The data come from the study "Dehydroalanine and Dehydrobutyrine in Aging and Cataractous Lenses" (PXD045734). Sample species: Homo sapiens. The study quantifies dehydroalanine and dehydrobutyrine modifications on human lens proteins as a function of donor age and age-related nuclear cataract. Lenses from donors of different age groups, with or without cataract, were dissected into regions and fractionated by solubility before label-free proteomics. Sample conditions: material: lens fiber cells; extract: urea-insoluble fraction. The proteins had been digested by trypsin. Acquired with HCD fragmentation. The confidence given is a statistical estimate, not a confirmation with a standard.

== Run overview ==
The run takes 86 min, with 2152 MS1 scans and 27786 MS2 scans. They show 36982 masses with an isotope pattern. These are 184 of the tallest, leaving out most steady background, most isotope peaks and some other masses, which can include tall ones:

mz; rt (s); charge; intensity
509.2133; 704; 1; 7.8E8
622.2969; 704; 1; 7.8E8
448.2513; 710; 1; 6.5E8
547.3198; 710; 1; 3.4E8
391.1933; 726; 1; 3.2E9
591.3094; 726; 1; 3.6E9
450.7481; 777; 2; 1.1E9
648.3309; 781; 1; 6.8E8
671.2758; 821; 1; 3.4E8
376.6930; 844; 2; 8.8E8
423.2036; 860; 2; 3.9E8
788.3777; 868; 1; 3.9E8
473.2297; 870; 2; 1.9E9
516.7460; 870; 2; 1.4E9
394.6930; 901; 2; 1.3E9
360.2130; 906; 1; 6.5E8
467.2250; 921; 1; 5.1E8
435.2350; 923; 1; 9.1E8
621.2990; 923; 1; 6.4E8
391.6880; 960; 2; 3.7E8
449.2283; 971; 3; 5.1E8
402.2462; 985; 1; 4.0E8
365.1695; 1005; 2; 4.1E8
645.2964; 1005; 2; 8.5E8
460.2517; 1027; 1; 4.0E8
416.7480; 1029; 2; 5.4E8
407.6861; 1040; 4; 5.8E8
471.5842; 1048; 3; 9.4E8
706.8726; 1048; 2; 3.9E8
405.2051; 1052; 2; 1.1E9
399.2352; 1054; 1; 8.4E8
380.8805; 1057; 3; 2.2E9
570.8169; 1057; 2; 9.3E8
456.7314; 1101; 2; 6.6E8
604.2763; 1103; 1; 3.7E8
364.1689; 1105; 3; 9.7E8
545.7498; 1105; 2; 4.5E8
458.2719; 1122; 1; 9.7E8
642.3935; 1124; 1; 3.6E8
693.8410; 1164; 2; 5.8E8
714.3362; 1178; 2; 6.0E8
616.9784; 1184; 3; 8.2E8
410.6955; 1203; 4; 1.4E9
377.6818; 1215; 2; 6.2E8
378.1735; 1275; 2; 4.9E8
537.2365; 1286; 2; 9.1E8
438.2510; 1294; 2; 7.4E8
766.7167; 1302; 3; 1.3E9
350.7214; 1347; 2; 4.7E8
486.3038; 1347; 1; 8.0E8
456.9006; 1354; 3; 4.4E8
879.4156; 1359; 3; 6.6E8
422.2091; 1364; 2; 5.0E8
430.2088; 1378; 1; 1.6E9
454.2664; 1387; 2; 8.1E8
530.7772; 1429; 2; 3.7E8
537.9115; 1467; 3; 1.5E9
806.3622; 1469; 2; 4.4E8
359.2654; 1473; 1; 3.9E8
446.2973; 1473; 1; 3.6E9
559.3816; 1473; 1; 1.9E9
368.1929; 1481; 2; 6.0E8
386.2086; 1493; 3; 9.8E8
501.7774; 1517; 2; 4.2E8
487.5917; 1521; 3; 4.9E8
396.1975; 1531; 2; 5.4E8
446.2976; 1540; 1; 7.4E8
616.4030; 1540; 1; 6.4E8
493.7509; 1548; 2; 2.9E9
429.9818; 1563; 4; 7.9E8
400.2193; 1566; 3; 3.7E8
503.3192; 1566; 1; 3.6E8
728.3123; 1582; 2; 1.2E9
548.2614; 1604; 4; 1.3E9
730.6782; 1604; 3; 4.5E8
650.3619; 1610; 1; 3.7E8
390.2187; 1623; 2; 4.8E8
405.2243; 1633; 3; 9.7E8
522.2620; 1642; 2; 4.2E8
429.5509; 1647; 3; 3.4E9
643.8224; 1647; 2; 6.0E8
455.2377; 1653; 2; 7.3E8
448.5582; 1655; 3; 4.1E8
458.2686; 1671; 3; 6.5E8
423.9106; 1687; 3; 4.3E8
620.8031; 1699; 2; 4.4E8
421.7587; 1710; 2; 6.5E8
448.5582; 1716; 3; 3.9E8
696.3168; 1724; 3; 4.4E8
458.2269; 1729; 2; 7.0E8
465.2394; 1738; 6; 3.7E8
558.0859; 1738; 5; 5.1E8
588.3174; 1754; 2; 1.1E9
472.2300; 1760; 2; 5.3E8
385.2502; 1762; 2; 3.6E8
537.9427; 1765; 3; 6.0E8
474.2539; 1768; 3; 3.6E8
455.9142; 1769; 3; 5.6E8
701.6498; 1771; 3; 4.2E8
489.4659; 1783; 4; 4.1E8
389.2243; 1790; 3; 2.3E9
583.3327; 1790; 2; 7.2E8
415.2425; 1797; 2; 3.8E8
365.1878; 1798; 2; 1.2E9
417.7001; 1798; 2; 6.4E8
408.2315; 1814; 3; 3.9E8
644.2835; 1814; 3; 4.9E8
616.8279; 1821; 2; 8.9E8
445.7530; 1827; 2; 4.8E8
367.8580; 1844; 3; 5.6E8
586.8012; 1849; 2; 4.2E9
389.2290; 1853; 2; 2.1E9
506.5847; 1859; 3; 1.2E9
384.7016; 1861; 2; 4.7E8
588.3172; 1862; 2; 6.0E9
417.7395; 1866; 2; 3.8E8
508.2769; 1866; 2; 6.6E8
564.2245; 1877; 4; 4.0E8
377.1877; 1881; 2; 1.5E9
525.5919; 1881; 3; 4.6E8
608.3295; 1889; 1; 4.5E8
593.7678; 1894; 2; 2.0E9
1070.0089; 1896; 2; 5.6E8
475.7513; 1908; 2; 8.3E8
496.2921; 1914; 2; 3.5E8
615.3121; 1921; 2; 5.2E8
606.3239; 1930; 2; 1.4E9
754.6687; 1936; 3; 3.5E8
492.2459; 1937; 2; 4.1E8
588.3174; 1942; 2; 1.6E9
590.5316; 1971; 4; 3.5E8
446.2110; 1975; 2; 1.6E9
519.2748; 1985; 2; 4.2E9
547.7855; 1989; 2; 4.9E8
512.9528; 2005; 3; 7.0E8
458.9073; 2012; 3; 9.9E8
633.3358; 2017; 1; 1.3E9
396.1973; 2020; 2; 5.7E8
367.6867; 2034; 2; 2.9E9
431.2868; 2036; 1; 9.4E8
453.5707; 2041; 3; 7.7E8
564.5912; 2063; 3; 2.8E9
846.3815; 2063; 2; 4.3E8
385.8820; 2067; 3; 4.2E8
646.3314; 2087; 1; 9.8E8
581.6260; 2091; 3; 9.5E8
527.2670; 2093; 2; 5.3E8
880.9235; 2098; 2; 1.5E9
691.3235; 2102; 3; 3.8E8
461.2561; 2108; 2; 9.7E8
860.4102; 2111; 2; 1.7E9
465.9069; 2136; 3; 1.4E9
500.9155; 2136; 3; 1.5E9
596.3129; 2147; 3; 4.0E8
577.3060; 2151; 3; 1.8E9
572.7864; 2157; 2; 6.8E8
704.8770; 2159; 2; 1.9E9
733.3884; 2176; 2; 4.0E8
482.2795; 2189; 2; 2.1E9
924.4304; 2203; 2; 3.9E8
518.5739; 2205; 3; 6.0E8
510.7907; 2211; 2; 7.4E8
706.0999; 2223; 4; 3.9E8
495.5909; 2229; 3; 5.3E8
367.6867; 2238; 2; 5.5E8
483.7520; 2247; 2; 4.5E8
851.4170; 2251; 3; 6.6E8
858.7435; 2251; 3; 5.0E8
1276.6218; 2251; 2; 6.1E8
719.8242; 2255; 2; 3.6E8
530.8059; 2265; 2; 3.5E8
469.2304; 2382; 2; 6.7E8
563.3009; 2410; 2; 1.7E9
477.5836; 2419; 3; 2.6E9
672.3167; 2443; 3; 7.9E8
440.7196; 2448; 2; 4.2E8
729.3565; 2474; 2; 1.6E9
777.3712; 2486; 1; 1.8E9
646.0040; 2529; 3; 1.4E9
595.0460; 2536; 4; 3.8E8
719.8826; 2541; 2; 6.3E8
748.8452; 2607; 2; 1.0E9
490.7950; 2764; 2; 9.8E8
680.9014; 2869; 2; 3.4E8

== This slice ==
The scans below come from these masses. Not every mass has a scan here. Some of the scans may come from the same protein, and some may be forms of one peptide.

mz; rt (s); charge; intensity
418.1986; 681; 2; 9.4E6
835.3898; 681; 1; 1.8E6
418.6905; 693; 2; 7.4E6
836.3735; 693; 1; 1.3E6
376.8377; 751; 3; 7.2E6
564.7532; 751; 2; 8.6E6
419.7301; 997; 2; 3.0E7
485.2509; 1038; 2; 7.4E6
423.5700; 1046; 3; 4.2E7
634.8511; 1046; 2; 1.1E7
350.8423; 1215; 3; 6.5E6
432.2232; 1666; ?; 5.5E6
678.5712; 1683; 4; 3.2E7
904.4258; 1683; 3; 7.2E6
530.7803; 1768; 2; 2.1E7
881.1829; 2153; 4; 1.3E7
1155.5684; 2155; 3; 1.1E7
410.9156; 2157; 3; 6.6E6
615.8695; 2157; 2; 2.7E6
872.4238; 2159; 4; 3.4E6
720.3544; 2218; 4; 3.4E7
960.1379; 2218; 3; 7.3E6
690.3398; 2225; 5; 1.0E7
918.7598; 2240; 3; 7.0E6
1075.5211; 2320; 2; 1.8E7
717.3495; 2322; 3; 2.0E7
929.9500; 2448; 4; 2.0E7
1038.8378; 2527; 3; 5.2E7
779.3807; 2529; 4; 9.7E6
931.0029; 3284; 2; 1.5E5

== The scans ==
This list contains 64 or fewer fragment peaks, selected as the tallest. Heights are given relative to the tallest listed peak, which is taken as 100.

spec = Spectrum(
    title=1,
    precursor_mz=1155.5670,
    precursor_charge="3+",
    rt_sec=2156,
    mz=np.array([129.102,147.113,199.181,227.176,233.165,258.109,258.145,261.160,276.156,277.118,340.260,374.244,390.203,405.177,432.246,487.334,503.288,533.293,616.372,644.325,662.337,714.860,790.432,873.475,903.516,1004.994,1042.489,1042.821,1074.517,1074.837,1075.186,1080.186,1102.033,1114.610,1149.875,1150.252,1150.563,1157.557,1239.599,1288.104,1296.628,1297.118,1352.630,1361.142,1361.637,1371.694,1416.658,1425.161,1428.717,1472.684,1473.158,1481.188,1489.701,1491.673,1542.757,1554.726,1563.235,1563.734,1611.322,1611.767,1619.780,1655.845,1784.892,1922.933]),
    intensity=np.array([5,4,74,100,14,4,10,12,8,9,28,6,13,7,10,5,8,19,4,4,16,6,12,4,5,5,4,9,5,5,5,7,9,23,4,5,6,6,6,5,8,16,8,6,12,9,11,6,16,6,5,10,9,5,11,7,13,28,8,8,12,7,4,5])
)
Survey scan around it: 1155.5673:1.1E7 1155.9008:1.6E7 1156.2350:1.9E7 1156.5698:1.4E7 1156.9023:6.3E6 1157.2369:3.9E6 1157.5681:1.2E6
Top candidate: IIIFEQENFQGHSHELNGPC[Carbamidomethyl]PNLKETGVEK (99%)
Identified fragments:
| m/z | ion |
|---|---|
| 129.102 | y(1)-18 |
| 147.113 | y(1) |
| 199.181 | a(2) |
| 227.176 | b(2) |
| 233.165 | int IF-28 |
| 258.109 | int EQ |
| 258.145 | y(2)-18 |
| 261.160 | int IF |
| 276.156 | y(2) |
| 277.118 | int FE |
| 340.260 | b(3) |
| 374.244 | int IIF |
| 390.203 | int IFE |
| 405.177 | int FEQ |
| 432.246 | y(4) |
| 487.334 | b(4) |
| 503.288 | int IIFE |
| 533.293 | y(5) |
| 616.372 | b(5) |
| 644.325 | y(6)-18 |
| 662.337 | y(6) |
| 714.860 | y(13)(2+) |
| 790.432 | y(7) |
| 873.475 | b(7) |
| 903.516 | y(8) |
| 1004.994 | y(18)(2+) |
| 1042.489 | y(27)(3+) |
| 1042.821 | y(27)(3+)+i |
| 1080.186 | y(28)(3+) |
| 1102.033 | y(20)(2+) |
| 1114.610 | y(10) |
| 1157.557 | y(21)-17(2+) |
| 1239.599 | y(22)(2+) |
| 1288.104 | y(23)-17(2+) |
| 1296.628 | y(23)(2+) |
| 1352.630 | y(24)-17(2+) |
| 1361.142 | y(24)(2+) |
| 1361.637 | y(24)(2+)+i |
| 1371.694 | y(12) |
| 1416.658 | y(25)-17(2+) |
| 1425.161 | y(25)(2+) |
| 1428.717 | y(13) |
| 1481.188 | y(26)-17(2+) |
| 1489.701 | y(26)(2+) |
| 1542.757 | y(14) |
| 1554.726 | y(27)-17(2+) |
| 1563.235 | y(27)(2+) |
| 1563.734 | y(27)(2+)+i |
| 1619.780 | y(28)(2+) |
| 1655.845 | y(15) |
| 1784.892 | y(16) |
| 1922.933 | b(16) |

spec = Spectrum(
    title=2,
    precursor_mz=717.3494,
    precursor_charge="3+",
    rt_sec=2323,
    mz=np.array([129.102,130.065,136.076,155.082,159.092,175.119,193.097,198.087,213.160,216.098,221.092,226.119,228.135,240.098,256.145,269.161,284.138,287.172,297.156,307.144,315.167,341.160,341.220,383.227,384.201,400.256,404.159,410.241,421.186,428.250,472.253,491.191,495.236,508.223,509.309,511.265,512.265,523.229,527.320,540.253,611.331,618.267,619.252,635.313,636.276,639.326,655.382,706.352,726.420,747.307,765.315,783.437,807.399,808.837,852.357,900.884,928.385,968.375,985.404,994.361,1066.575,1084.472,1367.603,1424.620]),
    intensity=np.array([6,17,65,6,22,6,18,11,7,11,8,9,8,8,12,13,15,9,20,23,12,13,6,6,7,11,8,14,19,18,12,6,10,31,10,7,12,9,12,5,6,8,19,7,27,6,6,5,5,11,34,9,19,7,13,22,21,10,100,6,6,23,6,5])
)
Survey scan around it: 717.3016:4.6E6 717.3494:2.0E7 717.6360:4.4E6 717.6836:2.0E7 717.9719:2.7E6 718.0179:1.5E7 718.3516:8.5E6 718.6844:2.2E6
Top candidate: none found

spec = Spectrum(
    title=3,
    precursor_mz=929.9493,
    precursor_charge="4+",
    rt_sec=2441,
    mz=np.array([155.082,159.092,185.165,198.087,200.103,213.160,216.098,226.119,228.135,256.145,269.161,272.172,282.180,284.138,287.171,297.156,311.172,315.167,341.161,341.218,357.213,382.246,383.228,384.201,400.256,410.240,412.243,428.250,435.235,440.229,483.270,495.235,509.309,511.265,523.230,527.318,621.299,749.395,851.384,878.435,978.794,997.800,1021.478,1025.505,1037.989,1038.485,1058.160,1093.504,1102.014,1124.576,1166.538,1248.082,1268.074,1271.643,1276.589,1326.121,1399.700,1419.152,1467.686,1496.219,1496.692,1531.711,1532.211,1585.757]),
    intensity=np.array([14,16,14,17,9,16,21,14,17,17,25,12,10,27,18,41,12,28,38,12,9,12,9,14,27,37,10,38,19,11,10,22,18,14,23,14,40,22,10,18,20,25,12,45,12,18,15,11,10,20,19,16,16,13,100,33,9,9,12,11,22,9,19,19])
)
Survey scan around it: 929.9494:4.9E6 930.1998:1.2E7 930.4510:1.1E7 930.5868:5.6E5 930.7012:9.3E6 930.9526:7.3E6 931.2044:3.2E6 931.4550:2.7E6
Top candidate: no reliable match

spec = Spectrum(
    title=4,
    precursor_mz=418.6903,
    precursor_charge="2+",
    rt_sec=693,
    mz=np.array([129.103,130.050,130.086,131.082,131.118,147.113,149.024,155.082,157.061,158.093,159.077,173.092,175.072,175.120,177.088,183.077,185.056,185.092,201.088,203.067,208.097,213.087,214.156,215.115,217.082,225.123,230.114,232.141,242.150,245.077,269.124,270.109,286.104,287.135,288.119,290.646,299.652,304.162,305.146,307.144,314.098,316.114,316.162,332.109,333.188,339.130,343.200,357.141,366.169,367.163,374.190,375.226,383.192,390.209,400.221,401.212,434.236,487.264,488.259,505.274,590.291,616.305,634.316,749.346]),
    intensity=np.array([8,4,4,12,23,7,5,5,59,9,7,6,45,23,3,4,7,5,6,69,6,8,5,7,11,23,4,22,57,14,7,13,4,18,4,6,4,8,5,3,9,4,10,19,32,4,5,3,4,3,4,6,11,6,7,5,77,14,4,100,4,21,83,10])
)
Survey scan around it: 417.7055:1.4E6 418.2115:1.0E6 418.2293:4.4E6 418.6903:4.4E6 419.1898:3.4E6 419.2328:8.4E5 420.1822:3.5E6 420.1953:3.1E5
Top candidate: SN[Deamidated]EATTGR (99%)
Identified fragments:
| m/z | ion |
|---|---|
| 131.082 | int TG-28 |
| 155.082 | int AT-18 |
| 158.093 | y(1)-17 |
| 159.077 | int TG |
| 173.092 | int AT |
| 175.072 | a(2) |
| 175.120 | y(1) |
| 183.077 | int EA-18 |
| 185.056 | b(2)-18 |
| 201.088 | int EA |
| 203.067 | b(2) |
| 215.115 | y(2)-17 |
| 217.082 | int N[Deamidated]E-28 |
| 232.141 | y(2) |
| 245.077 | int N[Deamidated]E |
| 314.098 | b(3)-18 |
| 316.114 | int N[Deamidated]EA |
| 316.162 | y(3)-17 |
| 332.109 | b(3) |
| 333.188 | y(3) |
| 366.169 | y(7)-18(2+) |
| 434.236 | y(4) |
| 487.264 | y(5)-18 |
| 505.274 | y(5) |
| 616.305 | y(6)-18 |
| 634.316 | y(6) |
| 749.346 | y(7) |

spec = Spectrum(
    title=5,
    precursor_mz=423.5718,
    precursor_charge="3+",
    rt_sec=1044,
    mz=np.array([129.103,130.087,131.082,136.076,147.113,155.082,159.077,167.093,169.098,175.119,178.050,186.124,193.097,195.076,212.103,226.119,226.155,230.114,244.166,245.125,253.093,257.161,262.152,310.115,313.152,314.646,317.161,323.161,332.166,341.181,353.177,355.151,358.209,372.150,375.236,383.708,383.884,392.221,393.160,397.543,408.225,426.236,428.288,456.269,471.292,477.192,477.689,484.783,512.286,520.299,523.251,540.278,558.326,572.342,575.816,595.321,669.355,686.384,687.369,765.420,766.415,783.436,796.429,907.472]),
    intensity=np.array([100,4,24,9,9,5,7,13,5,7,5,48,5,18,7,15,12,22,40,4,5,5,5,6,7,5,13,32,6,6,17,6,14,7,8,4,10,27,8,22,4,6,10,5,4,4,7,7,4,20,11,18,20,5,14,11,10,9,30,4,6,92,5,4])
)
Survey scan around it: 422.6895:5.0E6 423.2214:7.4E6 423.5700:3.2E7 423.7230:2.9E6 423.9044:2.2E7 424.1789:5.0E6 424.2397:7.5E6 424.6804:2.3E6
Top candidate: TQAGKPQSLNPK (99%)
Identified fragments:
| m/z | ion |
|---|---|
| 129.103 | y(1)-18 |
| 130.087 | y(1)-17 |
| 147.113 | y(1) |
| 212.103 | b(2)-18 |
| 226.155 | y(2)-18 |
| 230.114 | b(2) |
| 244.166 | y(2) |
| 257.161 | int AGK |
| 313.152 | int PQS |
| 341.181 | y(3)-17 |
| 358.209 | y(3) |
| 383.708 | y(7)-17(2+) |
| 392.221 | y(7)(2+) |
| 426.236 | int PQSL |
| 456.269 | y(8)(2+) |
| 471.292 | y(4) |
| 484.783 | y(9)(2+) |
| 520.299 | y(10)(2+) |
| 540.278 | int PQSLN |
| 558.326 | y(5) |
| 575.816 | y(11)-17(2+) |
| 669.355 | y(6)-17 |
| 686.384 | y(6) |
| 765.420 | y(7)-18 |
| 766.415 | y(7)-17 |
| 783.436 | y(7) |

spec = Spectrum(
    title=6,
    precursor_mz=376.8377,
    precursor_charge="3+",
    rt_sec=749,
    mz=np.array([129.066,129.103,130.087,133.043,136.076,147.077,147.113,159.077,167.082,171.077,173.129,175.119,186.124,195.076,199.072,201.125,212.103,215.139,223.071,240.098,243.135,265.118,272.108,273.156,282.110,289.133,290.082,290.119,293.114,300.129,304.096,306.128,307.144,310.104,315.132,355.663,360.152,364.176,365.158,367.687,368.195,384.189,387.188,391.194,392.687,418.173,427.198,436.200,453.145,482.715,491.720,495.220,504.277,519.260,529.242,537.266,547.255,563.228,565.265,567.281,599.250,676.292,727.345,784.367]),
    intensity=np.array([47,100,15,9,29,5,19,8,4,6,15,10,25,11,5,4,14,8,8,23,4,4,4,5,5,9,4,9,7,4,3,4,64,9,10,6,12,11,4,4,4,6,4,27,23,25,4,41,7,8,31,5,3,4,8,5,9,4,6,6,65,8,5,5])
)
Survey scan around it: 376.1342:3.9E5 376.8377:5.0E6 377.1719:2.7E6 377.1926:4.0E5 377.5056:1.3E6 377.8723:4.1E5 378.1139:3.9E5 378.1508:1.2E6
Top candidate: EQSGKYEC[Carbamidomethyl]K (99%)
Identified fragments:
| m/z | ion |
|---|---|
| 129.103 | y(1)-18 |
| 130.087 | y(1)-17 |
| 133.043 | imm. C(cam) |
| 136.076 | imm. Y |
| 147.113 | y(1) |
| 186.124 | int GK |
| 240.098 | b(2)-18 |
| 265.118 | int YE-28 |
| 273.156 | int SGK |
| 289.133 | y(2)-18 |
| 290.082 | int EC[Carbamidomethyl] |
| 290.119 | y(2)-17 |
| 293.114 | int YE |
| 300.129 | y(4)(2+) |
| 307.144 | y(2) |
| 355.663 | y(5)-17(2+) |
| 364.176 | y(5)(2+) |
| 392.687 | y(6)(2+) |
| 418.173 | y(3)-18 |
| 427.198 | y(7)-18(2+) |
| 436.200 | y(7)(2+) |
| 453.145 | int YEC[Carbamidomethyl] |
| 491.720 | y(8)-17(2+) |
| 599.250 | y(4) |
| 676.292 | b(6)-17 |
| 727.345 | y(5) |
| 784.367 | y(6) |

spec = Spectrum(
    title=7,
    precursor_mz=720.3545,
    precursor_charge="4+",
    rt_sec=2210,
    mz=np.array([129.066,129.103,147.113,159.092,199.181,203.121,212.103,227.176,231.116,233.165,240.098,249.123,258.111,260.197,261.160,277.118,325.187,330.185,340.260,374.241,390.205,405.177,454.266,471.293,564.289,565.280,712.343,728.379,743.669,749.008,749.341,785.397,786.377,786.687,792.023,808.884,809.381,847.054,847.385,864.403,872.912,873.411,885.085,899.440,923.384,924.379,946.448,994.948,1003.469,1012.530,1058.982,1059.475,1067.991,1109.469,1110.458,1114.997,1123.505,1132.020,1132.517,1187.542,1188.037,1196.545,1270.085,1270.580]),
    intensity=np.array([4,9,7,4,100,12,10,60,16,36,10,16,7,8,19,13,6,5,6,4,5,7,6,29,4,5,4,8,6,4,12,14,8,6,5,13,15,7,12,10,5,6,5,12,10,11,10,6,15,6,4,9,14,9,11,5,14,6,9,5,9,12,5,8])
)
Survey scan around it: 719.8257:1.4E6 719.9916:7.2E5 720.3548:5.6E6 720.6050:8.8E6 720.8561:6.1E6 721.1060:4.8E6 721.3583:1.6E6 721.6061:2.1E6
Top candidate: IIIFEQENFQGHSH[Carbamidomethyl]ELNGPC[Carbamidomethyl]PNLK (35%); alternatively IIIFEQENFQGH[Carbamidomethyl]SHELNGPC[Carbamidomethyl]PNLK (30%); alternatively IIIFEQENFQGHSHE[Carbamidomethyl]LNGPC[Carbamidomethyl]PNLK (10%); alternatively anything else (25%)
The peaks do not settle the modification site.
Identified fragments, assuming the first:
| m/z | ion |
|---|---|
| 129.103 | y(1)-18 |
| 147.113 | y(1) |
| 199.181 | a(2) |
| 212.103 | int PN |
| 227.176 | b(2) |
| 233.165 | int IF-28 |
| 240.098 | int EQ-18 |
| 249.123 | int FE-28 |
| 258.111 | int EQ |
| 260.197 | y(2) |
| 261.160 | int IF |
| 277.118 | int FE |
| 325.187 | int PNL |
| 340.260 | b(3) |
| 374.241 | y(3) |
| 390.205 | int IFE |
| 405.177 | int FEQ |
| 454.266 | y(4)-17 |
| 471.293 | y(4) |
| 728.379 | y(6) |
| 785.397 | y(7) |
| 808.884 | y(14)(2+) |
| 809.381 | y(14)(2+)+i |
| 847.054 | y(21)(3+) |
| 847.385 | y(21)(3+)+i |
| 864.403 | y(15)-17(2+) |
| 872.912 | y(15)(2+) |
| 873.411 | y(15)(2+)+i |
| 899.440 | y(8) |
| 946.448 | y(16)(2+) |
| 994.948 | y(17)-17(2+) |
| 1003.469 | y(17)(2+) |
| 1012.530 | y(9) |
| 1058.982 | y(18)-18(2+) |
| 1059.475 | y(18)-17(2+) |
| 1067.991 | y(18)(2+) |
| 1123.505 | y(19)-17(2+) |
| 1132.020 | y(19)(2+) |
| 1132.517 | y(19)(2+)+i |
| 1187.542 | y(20)-18(2+) |
| 1188.037 | y(20)-17(2+) |
| 1196.545 | y(20)(2+) |
| 1270.085 | y(21)(2+) |
| 1270.580 | y(21)(2+)+i |

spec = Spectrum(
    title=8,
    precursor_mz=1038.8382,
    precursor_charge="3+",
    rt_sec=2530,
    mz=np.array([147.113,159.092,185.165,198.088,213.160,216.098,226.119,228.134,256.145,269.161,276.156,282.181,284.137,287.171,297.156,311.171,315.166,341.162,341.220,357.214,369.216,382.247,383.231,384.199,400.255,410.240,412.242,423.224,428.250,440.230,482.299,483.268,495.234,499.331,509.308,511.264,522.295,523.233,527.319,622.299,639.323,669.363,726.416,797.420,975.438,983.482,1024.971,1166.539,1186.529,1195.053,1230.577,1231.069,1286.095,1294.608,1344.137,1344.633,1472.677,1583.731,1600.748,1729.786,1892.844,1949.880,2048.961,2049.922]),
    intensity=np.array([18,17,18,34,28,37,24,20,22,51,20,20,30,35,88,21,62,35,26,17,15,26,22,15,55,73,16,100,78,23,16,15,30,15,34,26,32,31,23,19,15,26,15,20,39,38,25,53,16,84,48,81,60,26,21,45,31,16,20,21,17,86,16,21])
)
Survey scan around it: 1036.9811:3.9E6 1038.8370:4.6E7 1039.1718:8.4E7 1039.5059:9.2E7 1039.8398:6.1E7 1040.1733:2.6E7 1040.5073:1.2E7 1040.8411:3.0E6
Top candidate: unassigned

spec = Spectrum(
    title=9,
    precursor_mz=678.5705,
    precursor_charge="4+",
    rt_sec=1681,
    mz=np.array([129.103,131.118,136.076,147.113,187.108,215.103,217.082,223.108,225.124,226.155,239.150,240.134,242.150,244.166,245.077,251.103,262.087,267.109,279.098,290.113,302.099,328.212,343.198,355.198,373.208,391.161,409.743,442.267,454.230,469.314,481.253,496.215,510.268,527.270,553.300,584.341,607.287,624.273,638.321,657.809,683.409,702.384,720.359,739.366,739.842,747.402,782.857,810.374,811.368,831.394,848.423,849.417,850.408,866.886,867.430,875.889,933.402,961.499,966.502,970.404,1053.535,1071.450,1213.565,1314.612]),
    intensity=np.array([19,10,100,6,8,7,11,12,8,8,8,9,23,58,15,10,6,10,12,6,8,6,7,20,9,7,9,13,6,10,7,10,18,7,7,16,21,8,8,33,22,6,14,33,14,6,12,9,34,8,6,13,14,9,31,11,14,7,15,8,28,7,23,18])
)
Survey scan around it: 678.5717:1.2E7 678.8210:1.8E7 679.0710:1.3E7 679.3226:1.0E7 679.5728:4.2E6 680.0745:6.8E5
Top candidate: IQKVDVYDEGSYTC[Carbamidomethyl]SVQTQHEPK (99%)
Identified fragments:
| m/z | ion |
|---|---|
| 129.103 | y(1)-18 |
| 136.076 | imm. Y |
| 147.113 | y(1) |
| 187.108 | y(3)(2+) |
| 215.103 | int VD |
| 217.082 | int DE-28 |
| 223.108 | int SY-28 |
| 225.124 | b(2)-17 |
| 226.155 | b(4)-18(2+) |
| 242.150 | b(2) |
| 244.166 | y(2) |
| 245.077 | int DE |
| 251.103 | int SY |
| 262.087 | int TC[Carbamidomethyl] |
| 267.109 | int HE |
| 279.098 | int YD |
| 302.099 | int DEG |
| 343.198 | int KVD |
| 355.198 | y(3)-18 |
| 373.208 | y(3) |
| 442.267 | int KVDV |
| 469.314 | b(4) |
| 481.253 | b(8)(2+) |
| 496.215 | int TQHE |
| 510.268 | y(4) |
| 527.270 | y(9)(2+) |
| 584.341 | b(5) |
| 607.287 | y(10)(2+) |
| 638.321 | y(5) |
| 657.809 | y(11)(2+) |
| 683.409 | b(6) |
| 782.857 | y(13)(2+) |
| 811.368 | y(14)(2+) |
| 849.417 | y(7)-18 |
| 850.408 | y(7)-17 |
| 866.886 | y(15)-18(2+) |
| 867.430 | y(7) |
| 875.889 | y(15)(2+) |
| 933.402 | y(16)(2+) |
| 961.499 | b(8) |
| 966.502 | y(8) |
| 1053.535 | y(9) |
| 1213.565 | y(10) |
| 1314.612 | y(11) |

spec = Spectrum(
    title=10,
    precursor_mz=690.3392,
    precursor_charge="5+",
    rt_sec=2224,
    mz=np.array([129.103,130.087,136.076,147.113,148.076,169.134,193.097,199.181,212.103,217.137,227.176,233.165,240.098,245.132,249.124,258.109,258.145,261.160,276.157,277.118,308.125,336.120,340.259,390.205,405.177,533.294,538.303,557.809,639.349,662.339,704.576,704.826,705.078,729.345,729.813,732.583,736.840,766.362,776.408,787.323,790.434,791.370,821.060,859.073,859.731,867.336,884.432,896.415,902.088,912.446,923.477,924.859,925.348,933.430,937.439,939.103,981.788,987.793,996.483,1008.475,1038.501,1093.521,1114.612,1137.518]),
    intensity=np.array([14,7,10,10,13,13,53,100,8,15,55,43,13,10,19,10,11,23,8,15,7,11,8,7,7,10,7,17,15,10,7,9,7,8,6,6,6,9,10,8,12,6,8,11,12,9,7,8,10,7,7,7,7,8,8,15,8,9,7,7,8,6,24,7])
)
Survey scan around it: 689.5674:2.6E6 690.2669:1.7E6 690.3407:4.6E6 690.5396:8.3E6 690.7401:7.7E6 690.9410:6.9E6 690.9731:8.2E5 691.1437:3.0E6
Relative to scan 1, the neutral mass is about 17.02 Da lighter. Shared peaks include scan 1's b(2), b(3), y(1), y(2), y(5), y(6), y(7) and y(10). Moved by the same mass, divided by the ion's charge: scan 1's y(18)(2+) to 996.483, y(20)(2+) to 1093.521.
Top candidate: IIIFEQENFQGHSHELN[Ammonia-loss]GPC[Carbamidomethyl]PNLKETGVEK (65%); alternatively anything else (35%)
Identified fragments:
| m/z | ion |
|---|---|
| 129.103 | y(1)-18 |
| 130.087 | y(1)-17 |
| 147.113 | y(1) |
| 199.181 | a(2) |
| 212.103 | int PN |
| 227.176 | b(2) |
| 233.165 | int IF-28 |
| 240.098 | int EQ-18 |
| 249.124 | int FE-28 |
| 258.109 | int EQ |
| 258.145 | y(2)-18 |
| 261.160 | int IF |
| 276.157 | y(2) |
| 277.118 | int FE |
| 340.259 | b(3) |
| 390.205 | int IFE |
| 405.177 | int FEQ |
| 533.294 | y(5) |
| 557.809 | y(10)(2+) |
| 662.339 | y(6) |
| 729.345 | y(20)(3+) |
| 790.434 | y(7) |
| 821.060 | y(22)(3+) |
| 859.073 | y(23)(3+) |
| 884.432 | y(16)(2+) |
| 902.088 | y(24)(3+) |
| 987.793 | y(26)(3+) |
| 996.483 | y(18)(2+) |
| 1093.521 | y(20)(2+) |
| 1114.612 | y(10) |

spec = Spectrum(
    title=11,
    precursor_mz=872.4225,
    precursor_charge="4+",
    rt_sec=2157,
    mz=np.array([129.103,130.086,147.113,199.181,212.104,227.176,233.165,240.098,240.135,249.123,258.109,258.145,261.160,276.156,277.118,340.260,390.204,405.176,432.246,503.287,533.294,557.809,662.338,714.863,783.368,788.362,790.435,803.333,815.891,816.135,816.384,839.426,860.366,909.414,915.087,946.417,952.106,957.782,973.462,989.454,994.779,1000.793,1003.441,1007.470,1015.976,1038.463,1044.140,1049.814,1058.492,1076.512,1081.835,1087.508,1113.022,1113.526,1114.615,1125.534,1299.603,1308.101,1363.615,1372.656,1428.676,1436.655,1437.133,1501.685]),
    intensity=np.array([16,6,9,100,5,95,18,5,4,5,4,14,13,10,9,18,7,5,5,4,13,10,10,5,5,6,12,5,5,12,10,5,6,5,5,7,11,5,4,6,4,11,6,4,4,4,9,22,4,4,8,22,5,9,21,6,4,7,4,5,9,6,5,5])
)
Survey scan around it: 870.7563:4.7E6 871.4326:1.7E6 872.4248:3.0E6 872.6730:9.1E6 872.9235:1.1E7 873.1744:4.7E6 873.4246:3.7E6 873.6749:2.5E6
Compared with scan 1, the neutral mass is about 21.98 Da heavier. The peaks in common include scan 1's y(1), y(2), y(4), y(5), y(6), y(7), y(10) and y(13)(2+). Shifted by that mass, divided by the ion's charge: scan 1's y(18)(2+) to 1015.976, y(20)(2+) to 1113.022, y(27)(3+) to 1049.814, y(28)(3+) to 1087.508.
Top candidate: IIIFEQENFQGHSHELNGPC[Carbamidomethyl]PNLKETGVEK with a sodium ion in place of a proton (+21.982 Da) (unlocalised) (90%)
Identified fragments:
| m/z | ion |
|---|---|
| 129.103 | y(1)-18 |
| 130.086 | y(1)-17 |
| 147.113 | y(1) |
| 199.181 | a(2) |
| 212.104 | int PN |
| 227.176 | b(2) |
| 233.165 | int IF-28 |
| 240.098 | int EQ-18 |
| 249.123 | int FE-28 |
| 258.109 | int EQ |
| 258.145 | y(2)-18 |
| 261.160 | int IF |
| 276.156 | y(2) |
| 277.118 | int FE |
| 340.260 | b(3) |
| 390.204 | int IFE |
| 405.176 | int FEQ |
| 432.246 | y(4) |
| 503.287 | int IIFE |
| 533.294 | y(5) |
| 557.809 | y(10)(2+) |
| 662.338 | y(6) |
| 714.863 | y(13)(2+) |
| 790.435 | y(7) |
| 915.087 | y(24)(3+) |
| 957.782 | y(25)(3+) |
| 1000.793 | y(26)(3+) |
| 1007.470 | y(18)-17(2+) |
| 1015.976 | y(18)(2+) |
| 1049.814 | y(27)(3+) |
| 1058.492 | b(18)(2+) |
| 1087.508 | y(28)(3+) |
| 1113.022 | y(20)(2+) |
| 1113.526 | y(20)(2+)+i |
| 1114.615 | y(10) |
| 1363.615 | y(24)-17(2+) |

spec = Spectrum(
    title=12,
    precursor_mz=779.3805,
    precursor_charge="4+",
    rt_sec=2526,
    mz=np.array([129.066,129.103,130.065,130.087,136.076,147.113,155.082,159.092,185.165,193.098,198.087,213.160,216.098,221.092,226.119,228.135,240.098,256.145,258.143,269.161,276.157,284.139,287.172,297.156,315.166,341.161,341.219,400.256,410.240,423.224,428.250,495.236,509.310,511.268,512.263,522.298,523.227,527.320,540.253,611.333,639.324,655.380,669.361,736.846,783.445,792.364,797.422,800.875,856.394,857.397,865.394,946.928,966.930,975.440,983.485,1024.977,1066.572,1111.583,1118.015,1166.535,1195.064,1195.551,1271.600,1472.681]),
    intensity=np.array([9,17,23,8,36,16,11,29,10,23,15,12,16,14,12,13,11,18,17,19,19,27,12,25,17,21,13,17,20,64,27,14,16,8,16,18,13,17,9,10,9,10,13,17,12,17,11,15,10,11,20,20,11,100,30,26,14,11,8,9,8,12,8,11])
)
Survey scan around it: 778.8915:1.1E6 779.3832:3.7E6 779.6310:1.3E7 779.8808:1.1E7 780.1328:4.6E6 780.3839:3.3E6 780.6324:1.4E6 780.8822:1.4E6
Top candidate: no confident match

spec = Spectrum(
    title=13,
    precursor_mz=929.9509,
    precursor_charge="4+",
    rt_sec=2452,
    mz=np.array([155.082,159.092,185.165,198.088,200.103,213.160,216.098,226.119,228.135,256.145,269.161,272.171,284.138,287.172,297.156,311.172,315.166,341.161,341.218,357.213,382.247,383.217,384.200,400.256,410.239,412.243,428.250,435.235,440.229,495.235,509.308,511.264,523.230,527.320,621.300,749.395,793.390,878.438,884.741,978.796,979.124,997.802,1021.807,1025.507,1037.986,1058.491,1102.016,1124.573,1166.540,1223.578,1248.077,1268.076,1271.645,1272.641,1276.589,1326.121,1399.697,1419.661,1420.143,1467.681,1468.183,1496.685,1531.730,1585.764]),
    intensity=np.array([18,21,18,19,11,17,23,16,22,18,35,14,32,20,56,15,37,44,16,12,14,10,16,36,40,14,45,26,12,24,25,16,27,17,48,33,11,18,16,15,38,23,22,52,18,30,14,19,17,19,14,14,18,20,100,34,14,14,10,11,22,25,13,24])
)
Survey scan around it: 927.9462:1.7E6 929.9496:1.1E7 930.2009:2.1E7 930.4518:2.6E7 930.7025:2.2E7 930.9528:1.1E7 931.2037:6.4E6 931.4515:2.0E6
Top candidate: no confident match

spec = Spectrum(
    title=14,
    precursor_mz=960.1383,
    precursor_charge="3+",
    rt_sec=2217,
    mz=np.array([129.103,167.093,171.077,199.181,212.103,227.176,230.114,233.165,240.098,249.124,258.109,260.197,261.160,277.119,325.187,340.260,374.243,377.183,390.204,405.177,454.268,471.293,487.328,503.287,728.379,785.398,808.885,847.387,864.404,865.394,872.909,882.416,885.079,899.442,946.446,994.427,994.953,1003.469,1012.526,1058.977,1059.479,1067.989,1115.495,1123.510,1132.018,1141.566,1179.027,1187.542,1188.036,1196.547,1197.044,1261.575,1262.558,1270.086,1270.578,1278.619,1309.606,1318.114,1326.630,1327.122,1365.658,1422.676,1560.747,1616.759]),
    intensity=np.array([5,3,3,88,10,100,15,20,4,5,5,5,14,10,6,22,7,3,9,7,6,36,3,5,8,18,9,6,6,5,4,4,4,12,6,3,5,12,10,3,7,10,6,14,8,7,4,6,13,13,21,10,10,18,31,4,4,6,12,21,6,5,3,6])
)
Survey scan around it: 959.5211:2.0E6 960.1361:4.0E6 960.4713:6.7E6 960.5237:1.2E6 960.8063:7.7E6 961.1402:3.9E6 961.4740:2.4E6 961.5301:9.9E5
Against scan 1, the neutral mass is about 586.29 Da lighter. Recurring here: scan 1's b(2), b(3) and b(4). Shifted by that mass, divided by the ion's charge: that scan's y(12) to 785.398 (y(7) here), y(20)(2+) to 808.885 (y(14)(2+) here), y(22)(2+) to 946.446 (y(16)(2+) here), y(23)(2+) to 1003.469 (y(17)(2+) here), y(24)(2+) to 1067.989 (y(18)(2+) here).
Top candidate: IIIFEQENFQGH[Carbamidomethyl]SHELNGPC[Carbamidomethyl]PNLK (65%); alternatively IIIFEQENFQGHSH[Carbamidomethyl]ELNGPC[Carbamidomethyl]PNLK (5%); alternatively anything else (30%)
The peaks do not settle the modification site.
Identified fragments, assuming the first:
| m/z | ion |
|---|---|
| 129.103 | y(1)-18 |
| 199.181 | a(2) |
| 212.103 | int PN |
| 227.176 | b(2) |
| 230.114 | int EQ-28 |
| 233.165 | int IF-28 |
| 240.098 | int EQ-18 |
| 249.124 | int FE-28 |
| 258.109 | int EQ |
| 260.197 | y(2) |
| 261.160 | int IF |
| 277.119 | int FE |
| 325.187 | int PNL |
| 340.260 | b(3) |
| 374.243 | y(3) |
| 390.204 | int IFE |
| 405.177 | int FEQ |
| 454.268 | y(4)-17 |
| 471.293 | y(4) |
| 487.328 | b(4) |
| 503.287 | int IIFE |
| 728.379 | y(6) |
| 785.398 | y(7) |
| 808.885 | y(14)(2+) |
| 864.404 | y(15)-17(2+) |
| 872.909 | y(15)(2+) |
| 882.416 | y(8)-17 |
| 899.442 | y(8) |
| 946.446 | y(16)(2+) |
| 994.953 | y(17)-17(2+) |
| 1003.469 | y(17)(2+) |
| 1012.526 | y(9) |
| 1058.977 | y(18)-18(2+) |
| 1059.479 | y(18)-17(2+) |
| 1067.989 | y(18)(2+) |
| 1123.510 | y(19)-17(2+) |
| 1132.018 | y(19)(2+) |
| 1141.566 | y(10) |
| 1187.542 | y(20)-18(2+) |
| 1188.036 | y(20)-17(2+) |
| 1196.547 | y(20)(2+) |
| 1197.044 | y(20)(2+)+i |
| 1270.086 | y(21)(2+) |
| 1270.578 | y(21)(2+)+i |
| 1278.619 | y(11) |
| 1318.114 | y(22)-17(2+) |
| 1365.658 | y(12) |
| 1616.759 | y(14) |

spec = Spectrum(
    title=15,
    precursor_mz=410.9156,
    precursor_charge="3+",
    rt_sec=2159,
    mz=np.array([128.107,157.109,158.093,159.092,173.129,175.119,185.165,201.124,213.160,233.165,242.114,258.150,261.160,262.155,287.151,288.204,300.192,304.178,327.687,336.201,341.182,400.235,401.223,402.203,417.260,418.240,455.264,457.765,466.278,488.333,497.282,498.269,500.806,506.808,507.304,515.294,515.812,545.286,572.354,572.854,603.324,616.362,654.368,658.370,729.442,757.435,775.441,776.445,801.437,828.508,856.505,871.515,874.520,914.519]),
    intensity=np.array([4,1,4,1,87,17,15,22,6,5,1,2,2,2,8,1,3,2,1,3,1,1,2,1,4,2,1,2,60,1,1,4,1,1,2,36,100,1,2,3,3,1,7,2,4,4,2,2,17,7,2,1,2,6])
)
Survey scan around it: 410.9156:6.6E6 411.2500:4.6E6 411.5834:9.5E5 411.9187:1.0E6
Top candidate: SLVLFRPGSVR (99%)
Identified fragments:
| m/z | ion |
|---|---|
| 157.109 | y(1)-18 |
| 158.093 | y(1)-17 |
| 173.129 | a(2) |
| 175.119 | y(1) |
| 185.165 | int LV-28 |
| 201.124 | b(2) |
| 213.160 | int LV |
| 233.165 | int LF-28 |
| 242.114 | int PGS |
| 258.150 | y(5)(2+) |
| 261.160 | int LF |
| 300.192 | b(3) |
| 304.178 | int FR |
| 327.687 | y(6)-17(2+) |
| 336.201 | y(6)(2+) |
| 341.182 | int PGSV |
| 400.235 | y(4)-18 |
| 401.223 | y(7)-17(2+) |
| 417.260 | int LFR |
| 418.240 | y(4) |
| 457.765 | y(8)-17(2+) |
| 466.278 | y(8)(2+) |
| 497.282 | y(5)-18 |
| 498.269 | y(5)-17 |
| 506.808 | y(9)-18(2+) |
| 507.304 | y(9)-17(2+) |
| 515.294 | y(5) |
| 515.812 | y(9)(2+) |
| 572.354 | y(10)(2+) |
| 572.854 | y(10)(2+)+i |
| 654.368 | y(6)-17 |
| 801.437 | y(7)-17 |
| 914.519 | y(8)-17 |

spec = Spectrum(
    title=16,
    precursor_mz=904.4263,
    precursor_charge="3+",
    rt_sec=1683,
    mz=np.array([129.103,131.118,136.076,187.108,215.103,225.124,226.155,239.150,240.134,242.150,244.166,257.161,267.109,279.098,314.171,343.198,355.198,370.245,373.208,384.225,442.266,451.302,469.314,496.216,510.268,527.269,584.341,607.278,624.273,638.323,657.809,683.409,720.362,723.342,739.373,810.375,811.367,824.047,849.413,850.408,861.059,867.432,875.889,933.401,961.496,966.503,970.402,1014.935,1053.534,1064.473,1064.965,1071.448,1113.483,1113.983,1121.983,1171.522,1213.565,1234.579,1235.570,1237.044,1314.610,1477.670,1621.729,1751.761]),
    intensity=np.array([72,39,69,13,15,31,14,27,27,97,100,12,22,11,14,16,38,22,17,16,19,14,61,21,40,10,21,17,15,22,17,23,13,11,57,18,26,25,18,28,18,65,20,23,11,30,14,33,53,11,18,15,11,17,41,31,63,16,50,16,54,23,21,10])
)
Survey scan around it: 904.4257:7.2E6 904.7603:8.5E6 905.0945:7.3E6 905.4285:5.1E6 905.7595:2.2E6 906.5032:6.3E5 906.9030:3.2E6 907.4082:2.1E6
Same neutral mass as scan 9, at another charge and at about the same time. Recurring here: scan 9's y(9), y(9)(2+), y(10), y(11), y(11)(2+), y(14)(2+), y(15)(2+) and y(16)(2+).
Top candidate: IQKVDVYDEGSYTC[Carbamidomethyl]SVQTQHEPK (99%)
Identified fragments:
| m/z | ion |
|---|---|
| 129.103 | y(1)-18 |
| 136.076 | imm. Y |
| 187.108 | y(3)(2+) |
| 215.103 | int VD |
| 225.124 | b(2)-17 |
| 226.155 | b(4)-18(2+) |
| 242.150 | b(2) |
| 244.166 | y(2) |
| 257.161 | int QK |
| 267.109 | int HE |
| 279.098 | int YD |
| 314.171 | int VDV |
| 343.198 | int KVD |
| 355.198 | y(3)-18 |
| 370.245 | b(3) |
| 373.208 | y(3) |
| 442.266 | int KVDV |
| 451.302 | b(4)-18 |
| 469.314 | b(4) |
| 496.216 | int TQHE |
| 510.268 | y(4) |
| 527.269 | y(9)(2+) |
| 584.341 | b(5) |
| 638.323 | y(5) |
| 657.809 | y(11)(2+) |
| 683.409 | b(6) |
| 739.373 | y(6) |
| 811.367 | y(14)(2+) |
| 824.047 | y(21)(3+) |
| 850.408 | y(7)-17 |
| 867.432 | y(7) |
| 875.889 | y(15)(2+) |
| 933.401 | y(16)(2+) |
| 961.496 | b(8) |
| 966.503 | y(8) |
| 1014.935 | y(17)(2+) |
| 1053.534 | y(9) |
| 1064.473 | y(18)(2+) |
| 1064.965 | y(18)(2+)+i |
| 1121.983 | y(19)(2+) |
| 1171.522 | y(20)(2+) |
| 1213.565 | y(10) |
| 1235.570 | y(21)(2+) |
| 1314.610 | y(11) |
| 1477.670 | y(12) |
| 1621.729 | y(14) |

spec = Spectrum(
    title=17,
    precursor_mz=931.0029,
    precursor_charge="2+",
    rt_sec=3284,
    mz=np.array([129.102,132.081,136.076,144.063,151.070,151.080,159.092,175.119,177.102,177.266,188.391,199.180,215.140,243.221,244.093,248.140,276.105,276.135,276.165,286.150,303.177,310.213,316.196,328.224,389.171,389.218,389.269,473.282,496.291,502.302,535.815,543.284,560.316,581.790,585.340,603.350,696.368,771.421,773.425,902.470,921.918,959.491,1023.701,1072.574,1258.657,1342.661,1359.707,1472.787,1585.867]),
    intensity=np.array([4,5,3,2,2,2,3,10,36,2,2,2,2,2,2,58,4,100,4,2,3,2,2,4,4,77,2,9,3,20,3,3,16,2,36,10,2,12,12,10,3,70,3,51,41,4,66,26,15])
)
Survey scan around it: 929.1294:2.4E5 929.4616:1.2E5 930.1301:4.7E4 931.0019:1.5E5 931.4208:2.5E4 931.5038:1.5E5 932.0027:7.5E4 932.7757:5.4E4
Top candidate: [Carbamidomethyl]-FALITWIGENVSGLQR (70%); alternatively anything else (30%)
Identified fragments:
| m/z | ion |
|---|---|
| 159.092 | imm. W |
| 175.119 | y(1) |
| 177.102 | a(1) |
| 215.140 | int IT |
| 244.093 | int EN |
| 248.140 | a(2) |
| 276.135 | b(2) |
| 286.150 | y(2)-17 |
| 303.177 | y(2) |
| 310.213 | int LIT-18 |
| 328.224 | int LIT |
| 389.218 | b(3) |
| 473.282 | y(4) |
| 502.302 | b(4) |
| 543.284 | y(5)-17 |
| 560.316 | y(5) |
| 585.340 | b(5)-18 |
| 603.350 | b(5) |
| 771.421 | b(6)-18 |
| 773.425 | y(7) |
| 902.470 | y(8) |
| 959.491 | y(9) |
| 1072.574 | y(10) |
| 1258.657 | y(11) |
| 1359.707 | y(12) |
| 1472.787 | y(13) |
| 1585.867 | y(14) |

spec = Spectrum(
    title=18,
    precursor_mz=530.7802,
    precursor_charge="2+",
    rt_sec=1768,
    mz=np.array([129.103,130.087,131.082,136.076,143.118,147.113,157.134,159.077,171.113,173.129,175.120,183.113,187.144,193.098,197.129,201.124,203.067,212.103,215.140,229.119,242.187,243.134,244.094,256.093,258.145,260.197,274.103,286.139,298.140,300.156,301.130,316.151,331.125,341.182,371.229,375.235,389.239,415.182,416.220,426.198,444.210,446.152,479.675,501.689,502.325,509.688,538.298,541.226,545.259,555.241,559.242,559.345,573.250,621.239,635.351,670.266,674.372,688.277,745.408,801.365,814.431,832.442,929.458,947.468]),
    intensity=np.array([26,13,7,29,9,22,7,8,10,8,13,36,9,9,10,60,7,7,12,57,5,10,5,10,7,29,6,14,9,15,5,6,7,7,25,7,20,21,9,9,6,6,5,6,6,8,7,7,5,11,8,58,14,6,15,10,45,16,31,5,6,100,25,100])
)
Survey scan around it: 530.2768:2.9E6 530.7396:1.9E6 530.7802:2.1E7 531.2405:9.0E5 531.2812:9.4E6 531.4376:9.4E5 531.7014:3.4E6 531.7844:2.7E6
Top candidate: IN[Deamidated]SAN[Deamidated]GLEIK (99%)
Identified fragments:
| m/z | ion |
|---|---|
| 129.103 | y(1)-18 |
| 130.087 | y(1)-17 |
| 131.082 | int SA-28 |
| 143.118 | int GL-28 |
| 147.113 | y(1) |
| 159.077 | int SA |
| 171.113 | int GL |
| 201.124 | a(2) |
| 203.067 | int N[Deamidated]S |
| 215.140 | int LE-28 |
| 229.119 | b(2) |
| 242.187 | y(2)-18 |
| 243.134 | int LE |
| 244.094 | int AN[Deamidated]G |
| 256.093 | int N[Deamidated]SA-18 |
| 260.197 | y(2) |
| 274.103 | int N[Deamidated]SA |
| 286.139 | int N[Deamidated]GL |
| 298.140 | b(3)-18 |
| 300.156 | int GLE |
| 316.151 | b(3) |
| 331.125 | int SAN[Deamidated]G |
| 371.229 | y(3)-18 |
| 389.239 | y(3) |
| 415.182 | int N[Deamidated]GLE |
| 502.325 | y(4) |
| 541.226 | b(6)-18 |
| 559.242 | b(6) |
| 559.345 | y(5) |
| 674.372 | y(6) |
| 745.408 | y(7) |
| 801.365 | b(8) |
| 814.431 | y(8)-18 |
| 832.442 | y(8) |
| 929.458 | y(9)-18 |
| 947.468 | y(9) |

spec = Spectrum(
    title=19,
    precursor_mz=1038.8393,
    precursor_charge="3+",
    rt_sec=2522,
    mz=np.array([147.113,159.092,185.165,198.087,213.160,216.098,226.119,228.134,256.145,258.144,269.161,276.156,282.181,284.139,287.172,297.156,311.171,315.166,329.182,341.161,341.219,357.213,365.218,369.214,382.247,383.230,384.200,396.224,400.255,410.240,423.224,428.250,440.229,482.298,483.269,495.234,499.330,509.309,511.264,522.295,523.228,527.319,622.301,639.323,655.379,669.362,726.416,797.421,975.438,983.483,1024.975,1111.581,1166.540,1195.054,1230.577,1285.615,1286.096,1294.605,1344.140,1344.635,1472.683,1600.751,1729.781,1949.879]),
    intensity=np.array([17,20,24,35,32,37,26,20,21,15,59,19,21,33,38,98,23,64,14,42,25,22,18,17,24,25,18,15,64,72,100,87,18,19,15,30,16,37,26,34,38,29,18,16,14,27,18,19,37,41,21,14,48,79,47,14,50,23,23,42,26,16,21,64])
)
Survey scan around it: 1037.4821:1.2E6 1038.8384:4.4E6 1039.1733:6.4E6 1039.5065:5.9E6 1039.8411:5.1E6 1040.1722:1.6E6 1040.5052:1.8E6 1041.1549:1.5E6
Top candidate: no peptide assigned

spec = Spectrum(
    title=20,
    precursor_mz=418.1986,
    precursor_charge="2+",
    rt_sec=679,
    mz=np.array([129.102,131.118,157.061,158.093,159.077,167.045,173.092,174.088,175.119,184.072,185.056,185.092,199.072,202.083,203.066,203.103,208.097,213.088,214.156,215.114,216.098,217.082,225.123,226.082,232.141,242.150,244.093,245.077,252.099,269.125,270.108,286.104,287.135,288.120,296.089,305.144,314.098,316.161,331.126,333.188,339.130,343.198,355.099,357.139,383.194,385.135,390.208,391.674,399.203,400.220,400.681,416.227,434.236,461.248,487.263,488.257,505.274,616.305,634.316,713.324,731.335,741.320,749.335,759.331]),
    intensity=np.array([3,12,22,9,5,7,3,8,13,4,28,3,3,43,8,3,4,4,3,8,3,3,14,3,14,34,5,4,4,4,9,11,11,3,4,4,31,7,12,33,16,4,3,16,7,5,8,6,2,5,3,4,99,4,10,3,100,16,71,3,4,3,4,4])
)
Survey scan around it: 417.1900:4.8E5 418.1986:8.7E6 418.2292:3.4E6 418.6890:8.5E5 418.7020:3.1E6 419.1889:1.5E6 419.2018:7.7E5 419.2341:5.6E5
Against scan 4, this peptide measures about 0.98 Da lighter. The peaks in common include that scan's y(1), y(2), y(3), y(4), y(5) and y(6). Shifted by that mass: that scan's b(2) to 202.083, b(3) to 331.126.
Top candidate: SNEATTGR (99%)
Identified fragments:
| m/z | ion |
|---|---|
| 158.093 | y(1)-17 |
| 159.077 | int TG |
| 173.092 | int AT |
| 174.088 | a(2) |
| 175.119 | y(1) |
| 184.072 | b(2)-18 |
| 185.056 | b(2)-17 |
| 185.092 | int TT-18 |
| 202.083 | b(2) |
| 203.103 | int TT |
| 215.114 | y(2)-17 |
| 216.098 | int NE-28 |
| 226.082 | int NE-18 |
| 232.141 | y(2) |
| 244.093 | int NE |
| 314.098 | b(3)-17 |
| 316.161 | y(3)-17 |
| 331.126 | b(3) |
| 333.188 | y(3) |
| 385.135 | b(4)-17 |
| 416.227 | y(4)-18 |
| 434.236 | y(4) |
| 487.263 | y(5)-18 |
| 505.274 | y(5) |
| 616.305 | y(6)-18 |
| 634.316 | y(6) |
| 731.335 | y(7)-17 |

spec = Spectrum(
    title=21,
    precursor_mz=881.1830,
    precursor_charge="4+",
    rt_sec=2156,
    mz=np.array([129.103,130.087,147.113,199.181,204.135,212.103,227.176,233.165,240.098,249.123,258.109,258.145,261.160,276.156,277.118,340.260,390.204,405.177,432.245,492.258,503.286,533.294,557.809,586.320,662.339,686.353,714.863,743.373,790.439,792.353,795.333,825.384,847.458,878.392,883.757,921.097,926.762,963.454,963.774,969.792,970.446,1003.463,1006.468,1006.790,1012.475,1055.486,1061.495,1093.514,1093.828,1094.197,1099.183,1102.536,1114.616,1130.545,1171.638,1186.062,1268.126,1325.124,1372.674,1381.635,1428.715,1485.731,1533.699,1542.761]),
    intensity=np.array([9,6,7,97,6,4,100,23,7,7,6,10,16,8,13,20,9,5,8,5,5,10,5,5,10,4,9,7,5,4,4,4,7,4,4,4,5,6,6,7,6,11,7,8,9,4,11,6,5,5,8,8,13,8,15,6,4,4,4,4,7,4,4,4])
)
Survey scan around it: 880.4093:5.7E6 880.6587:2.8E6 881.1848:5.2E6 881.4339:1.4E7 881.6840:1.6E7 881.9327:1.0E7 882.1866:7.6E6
Top candidate: IIIFEQENFQGHSH[Carbamidomethyl]ELNGPC[Carbamidomethyl]PNLKETGVEK (25%); alternatively IIIFEQENFQGH[Carbamidomethyl]SHELNGPC[Carbamidomethyl]PNLKETGVEK (25%); alternatively IIIFEQENFQGHSHELNGPC[Carbamidomethyl]PNLK[Carbamidomethyl]ETGVEK (10%); alternatively IIIFEQENFQGHSHE[Carbamidomethyl]LNGPC[Carbamidomethyl]PNLKETGVEK (5%); alternatively anything else (35%)
The peaks do not settle the modification site.
Identified fragments, assuming the first:
| m/z | ion |
|---|---|
| 129.103 | y(1)-18 |
| 130.087 | y(1)-17 |
| 147.113 | y(1) |
| 199.181 | a(2) |
| 212.103 | int PN |
| 227.176 | b(2) |
| 233.165 | int IF-28 |
| 240.098 | int EQ-18 |
| 249.123 | int FE-28 |
| 258.109 | int EQ |
| 258.145 | y(2)-18 |
| 261.160 | int IF |
| 276.156 | y(2) |
| 277.118 | int FE |
| 340.260 | b(3) |
| 390.204 | int IFE |
| 405.177 | int FEQ |
| 432.245 | y(4) |
| 503.286 | int IIFE |
| 533.294 | y(5) |
| 557.809 | y(10)(2+) |
| 662.339 | y(6) |
| 686.353 | y(12)(2+) |
| 714.863 | y(13)(2+) |
| 790.439 | y(7) |
| 883.757 | y(23)(3+) |
| 926.762 | y(24)(3+) |
| 1012.475 | y(26)(3+) |
| 1061.495 | y(27)(3+) |
| 1093.514 | y(19)-17(2+) |
| 1099.183 | y(28)(3+) |
| 1114.616 | y(10) |
| 1130.545 | y(20)(2+) |
| 1186.062 | y(21)-17(2+) |
| 1325.124 | y(23)(2+) |
| 1428.715 | y(13) |
| 1542.761 | y(14) |

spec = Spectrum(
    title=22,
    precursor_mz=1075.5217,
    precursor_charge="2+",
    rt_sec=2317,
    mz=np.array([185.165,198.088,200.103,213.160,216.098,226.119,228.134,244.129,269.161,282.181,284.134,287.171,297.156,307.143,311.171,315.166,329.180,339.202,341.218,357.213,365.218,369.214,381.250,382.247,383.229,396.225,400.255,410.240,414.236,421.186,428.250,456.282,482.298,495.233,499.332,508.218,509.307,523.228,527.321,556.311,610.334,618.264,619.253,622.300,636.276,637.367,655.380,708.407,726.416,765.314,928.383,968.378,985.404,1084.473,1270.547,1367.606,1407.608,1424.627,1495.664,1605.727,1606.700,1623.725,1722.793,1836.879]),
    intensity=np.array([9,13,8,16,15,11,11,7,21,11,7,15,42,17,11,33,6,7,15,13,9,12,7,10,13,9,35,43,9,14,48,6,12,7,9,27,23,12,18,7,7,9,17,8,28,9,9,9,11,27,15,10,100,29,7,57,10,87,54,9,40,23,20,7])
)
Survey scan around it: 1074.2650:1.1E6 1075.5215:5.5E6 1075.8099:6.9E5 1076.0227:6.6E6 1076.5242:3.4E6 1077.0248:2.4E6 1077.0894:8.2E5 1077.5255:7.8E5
Top candidate: no confident match

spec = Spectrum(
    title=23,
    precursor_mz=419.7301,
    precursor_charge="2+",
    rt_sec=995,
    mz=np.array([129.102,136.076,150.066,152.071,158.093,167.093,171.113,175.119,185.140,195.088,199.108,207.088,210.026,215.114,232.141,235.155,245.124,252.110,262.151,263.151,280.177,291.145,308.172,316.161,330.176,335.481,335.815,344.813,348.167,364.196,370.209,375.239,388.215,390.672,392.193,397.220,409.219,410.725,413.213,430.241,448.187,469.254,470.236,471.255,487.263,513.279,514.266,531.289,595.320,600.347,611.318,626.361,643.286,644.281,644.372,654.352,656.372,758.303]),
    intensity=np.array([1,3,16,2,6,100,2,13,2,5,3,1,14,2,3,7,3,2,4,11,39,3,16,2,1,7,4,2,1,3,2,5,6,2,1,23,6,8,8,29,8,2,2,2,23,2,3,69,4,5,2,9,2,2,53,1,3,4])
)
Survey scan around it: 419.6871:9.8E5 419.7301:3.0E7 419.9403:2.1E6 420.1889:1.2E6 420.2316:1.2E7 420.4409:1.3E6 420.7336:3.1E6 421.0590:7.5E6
Top candidate: [Carbamidomethyl]-HLTPTGR (65%); alternatively H[Carbamidomethyl]LTPTGR (25%)
The peaks do not settle the modification site.
Identified fragments, assuming the first:
| m/z | ion |
|---|---|
| 158.093 | y(1)-17 |
| 167.093 | a(1) |
| 171.113 | int TP-28 |
| 175.119 | y(1) |
| 195.088 | b(1) |
| 199.108 | int TP |
| 215.114 | y(2)-17 |
| 232.141 | y(2) |
| 280.177 | a(2) |
| 308.172 | b(2) |
| 316.161 | y(3)-17 |
| 409.219 | b(3) |
| 410.725 | p-18(2+) |
| 413.213 | y(4)-17 |
| 430.241 | y(4) |
| 513.279 | y(5)-18 |
| 514.266 | y(5)-17 |
| 531.289 | y(5) |
| 626.361 | y(6)-18 |
| 644.372 | y(6) |

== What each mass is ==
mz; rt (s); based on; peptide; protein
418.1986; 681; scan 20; SNEATTGR; LSAMP
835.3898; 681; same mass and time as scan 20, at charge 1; SNEATTGR; LSAMP
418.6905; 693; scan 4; SN[Deamidated]EATTGR; LSAMP
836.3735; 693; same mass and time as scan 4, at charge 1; SN[Deamidated]EATTGR; LSAMP
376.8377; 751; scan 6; EQSGKYEC[Carbamidomethyl]K; LSAMP
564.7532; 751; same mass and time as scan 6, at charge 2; EQSGKYEC[Carbamidomethyl]K; LSAMP
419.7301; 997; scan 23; [Carbamidomethyl]-HLTPTGR (site uncertain); LSAMP
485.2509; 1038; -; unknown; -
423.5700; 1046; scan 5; TQAGKPQSLNPK; CRYBB2
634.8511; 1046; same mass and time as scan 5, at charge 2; TQAGKPQSLNPK; CRYBB2
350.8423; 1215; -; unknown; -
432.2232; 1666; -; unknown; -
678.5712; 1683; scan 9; IQKVDVYDEGSYTC[Carbamidomethyl]SVQTQHEPK; LSAMP
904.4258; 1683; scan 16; IQKVDVYDEGSYTC[Carbamidomethyl]SVQTQHEPK; LSAMP
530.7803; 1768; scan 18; IN[Deamidated]SAN[Deamidated]GLEIK; LSAMP
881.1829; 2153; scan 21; IIIFEQENFQGHSH[Carbamidomethyl]ELNGPC[Carbamidomethyl]PNLKETGVEK (only a guess); CRYBB2, if the peptide is right
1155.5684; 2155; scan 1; IIIFEQENFQGHSHELNGPC[Carbamidomethyl]PNLKETGVEK; CRYBB2
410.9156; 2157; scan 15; SLVLFRPGSVR; LSAMP
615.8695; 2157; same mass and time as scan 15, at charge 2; SLVLFRPGSVR; LSAMP
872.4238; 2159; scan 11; IIIFEQENFQGHSHELNGPC[Carbamidomethyl]PNLKETGVEK, carrying a sodium ion in place of a proton (+21.982 Da) at an undetermined site; CRYBB2
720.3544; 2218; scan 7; IIIFEQENFQGHSH[Carbamidomethyl]ELNGPC[Carbamidomethyl]PNLK (only a guess); CRYBB2, if the peptide is right
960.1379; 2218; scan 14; IIIFEQENFQGH[Carbamidomethyl]SHELNGPC[Carbamidomethyl]PNLK (uncertain); CRYBB2, if the peptide is right
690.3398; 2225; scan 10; IIIFEQENFQGHSHELN[Ammonia-loss]GPC[Carbamidomethyl]PNLKETGVEK (uncertain); CRYBB2, if the peptide is right
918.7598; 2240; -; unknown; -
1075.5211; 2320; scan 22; unknown; -
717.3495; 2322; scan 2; unknown; -
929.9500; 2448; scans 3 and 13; unknown; -
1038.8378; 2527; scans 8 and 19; unknown; -
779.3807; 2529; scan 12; unknown; -
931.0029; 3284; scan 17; [Carbamidomethyl]-FALITWIGENVSGLQR (uncertain); COTL1, if the peptide is right

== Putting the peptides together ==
- Scans 1, 5 and 11: 2 peptides of Beta-crystallin B2 (CRYBB2, P43320). These scans cover residues 7-48 of its 205 residues. Scans 7, 10, 14 and 21 may belong here too.
- Scans 4, 6, 9, 15, 16, 18, 20 and 23: 6 peptides of Limbic system-associated membrane protein (LSAMP, Q13449). These scans cover residues 98-120, 167-173, 190-198, 226-233, 258-267 and 302-312 of its 338 residues.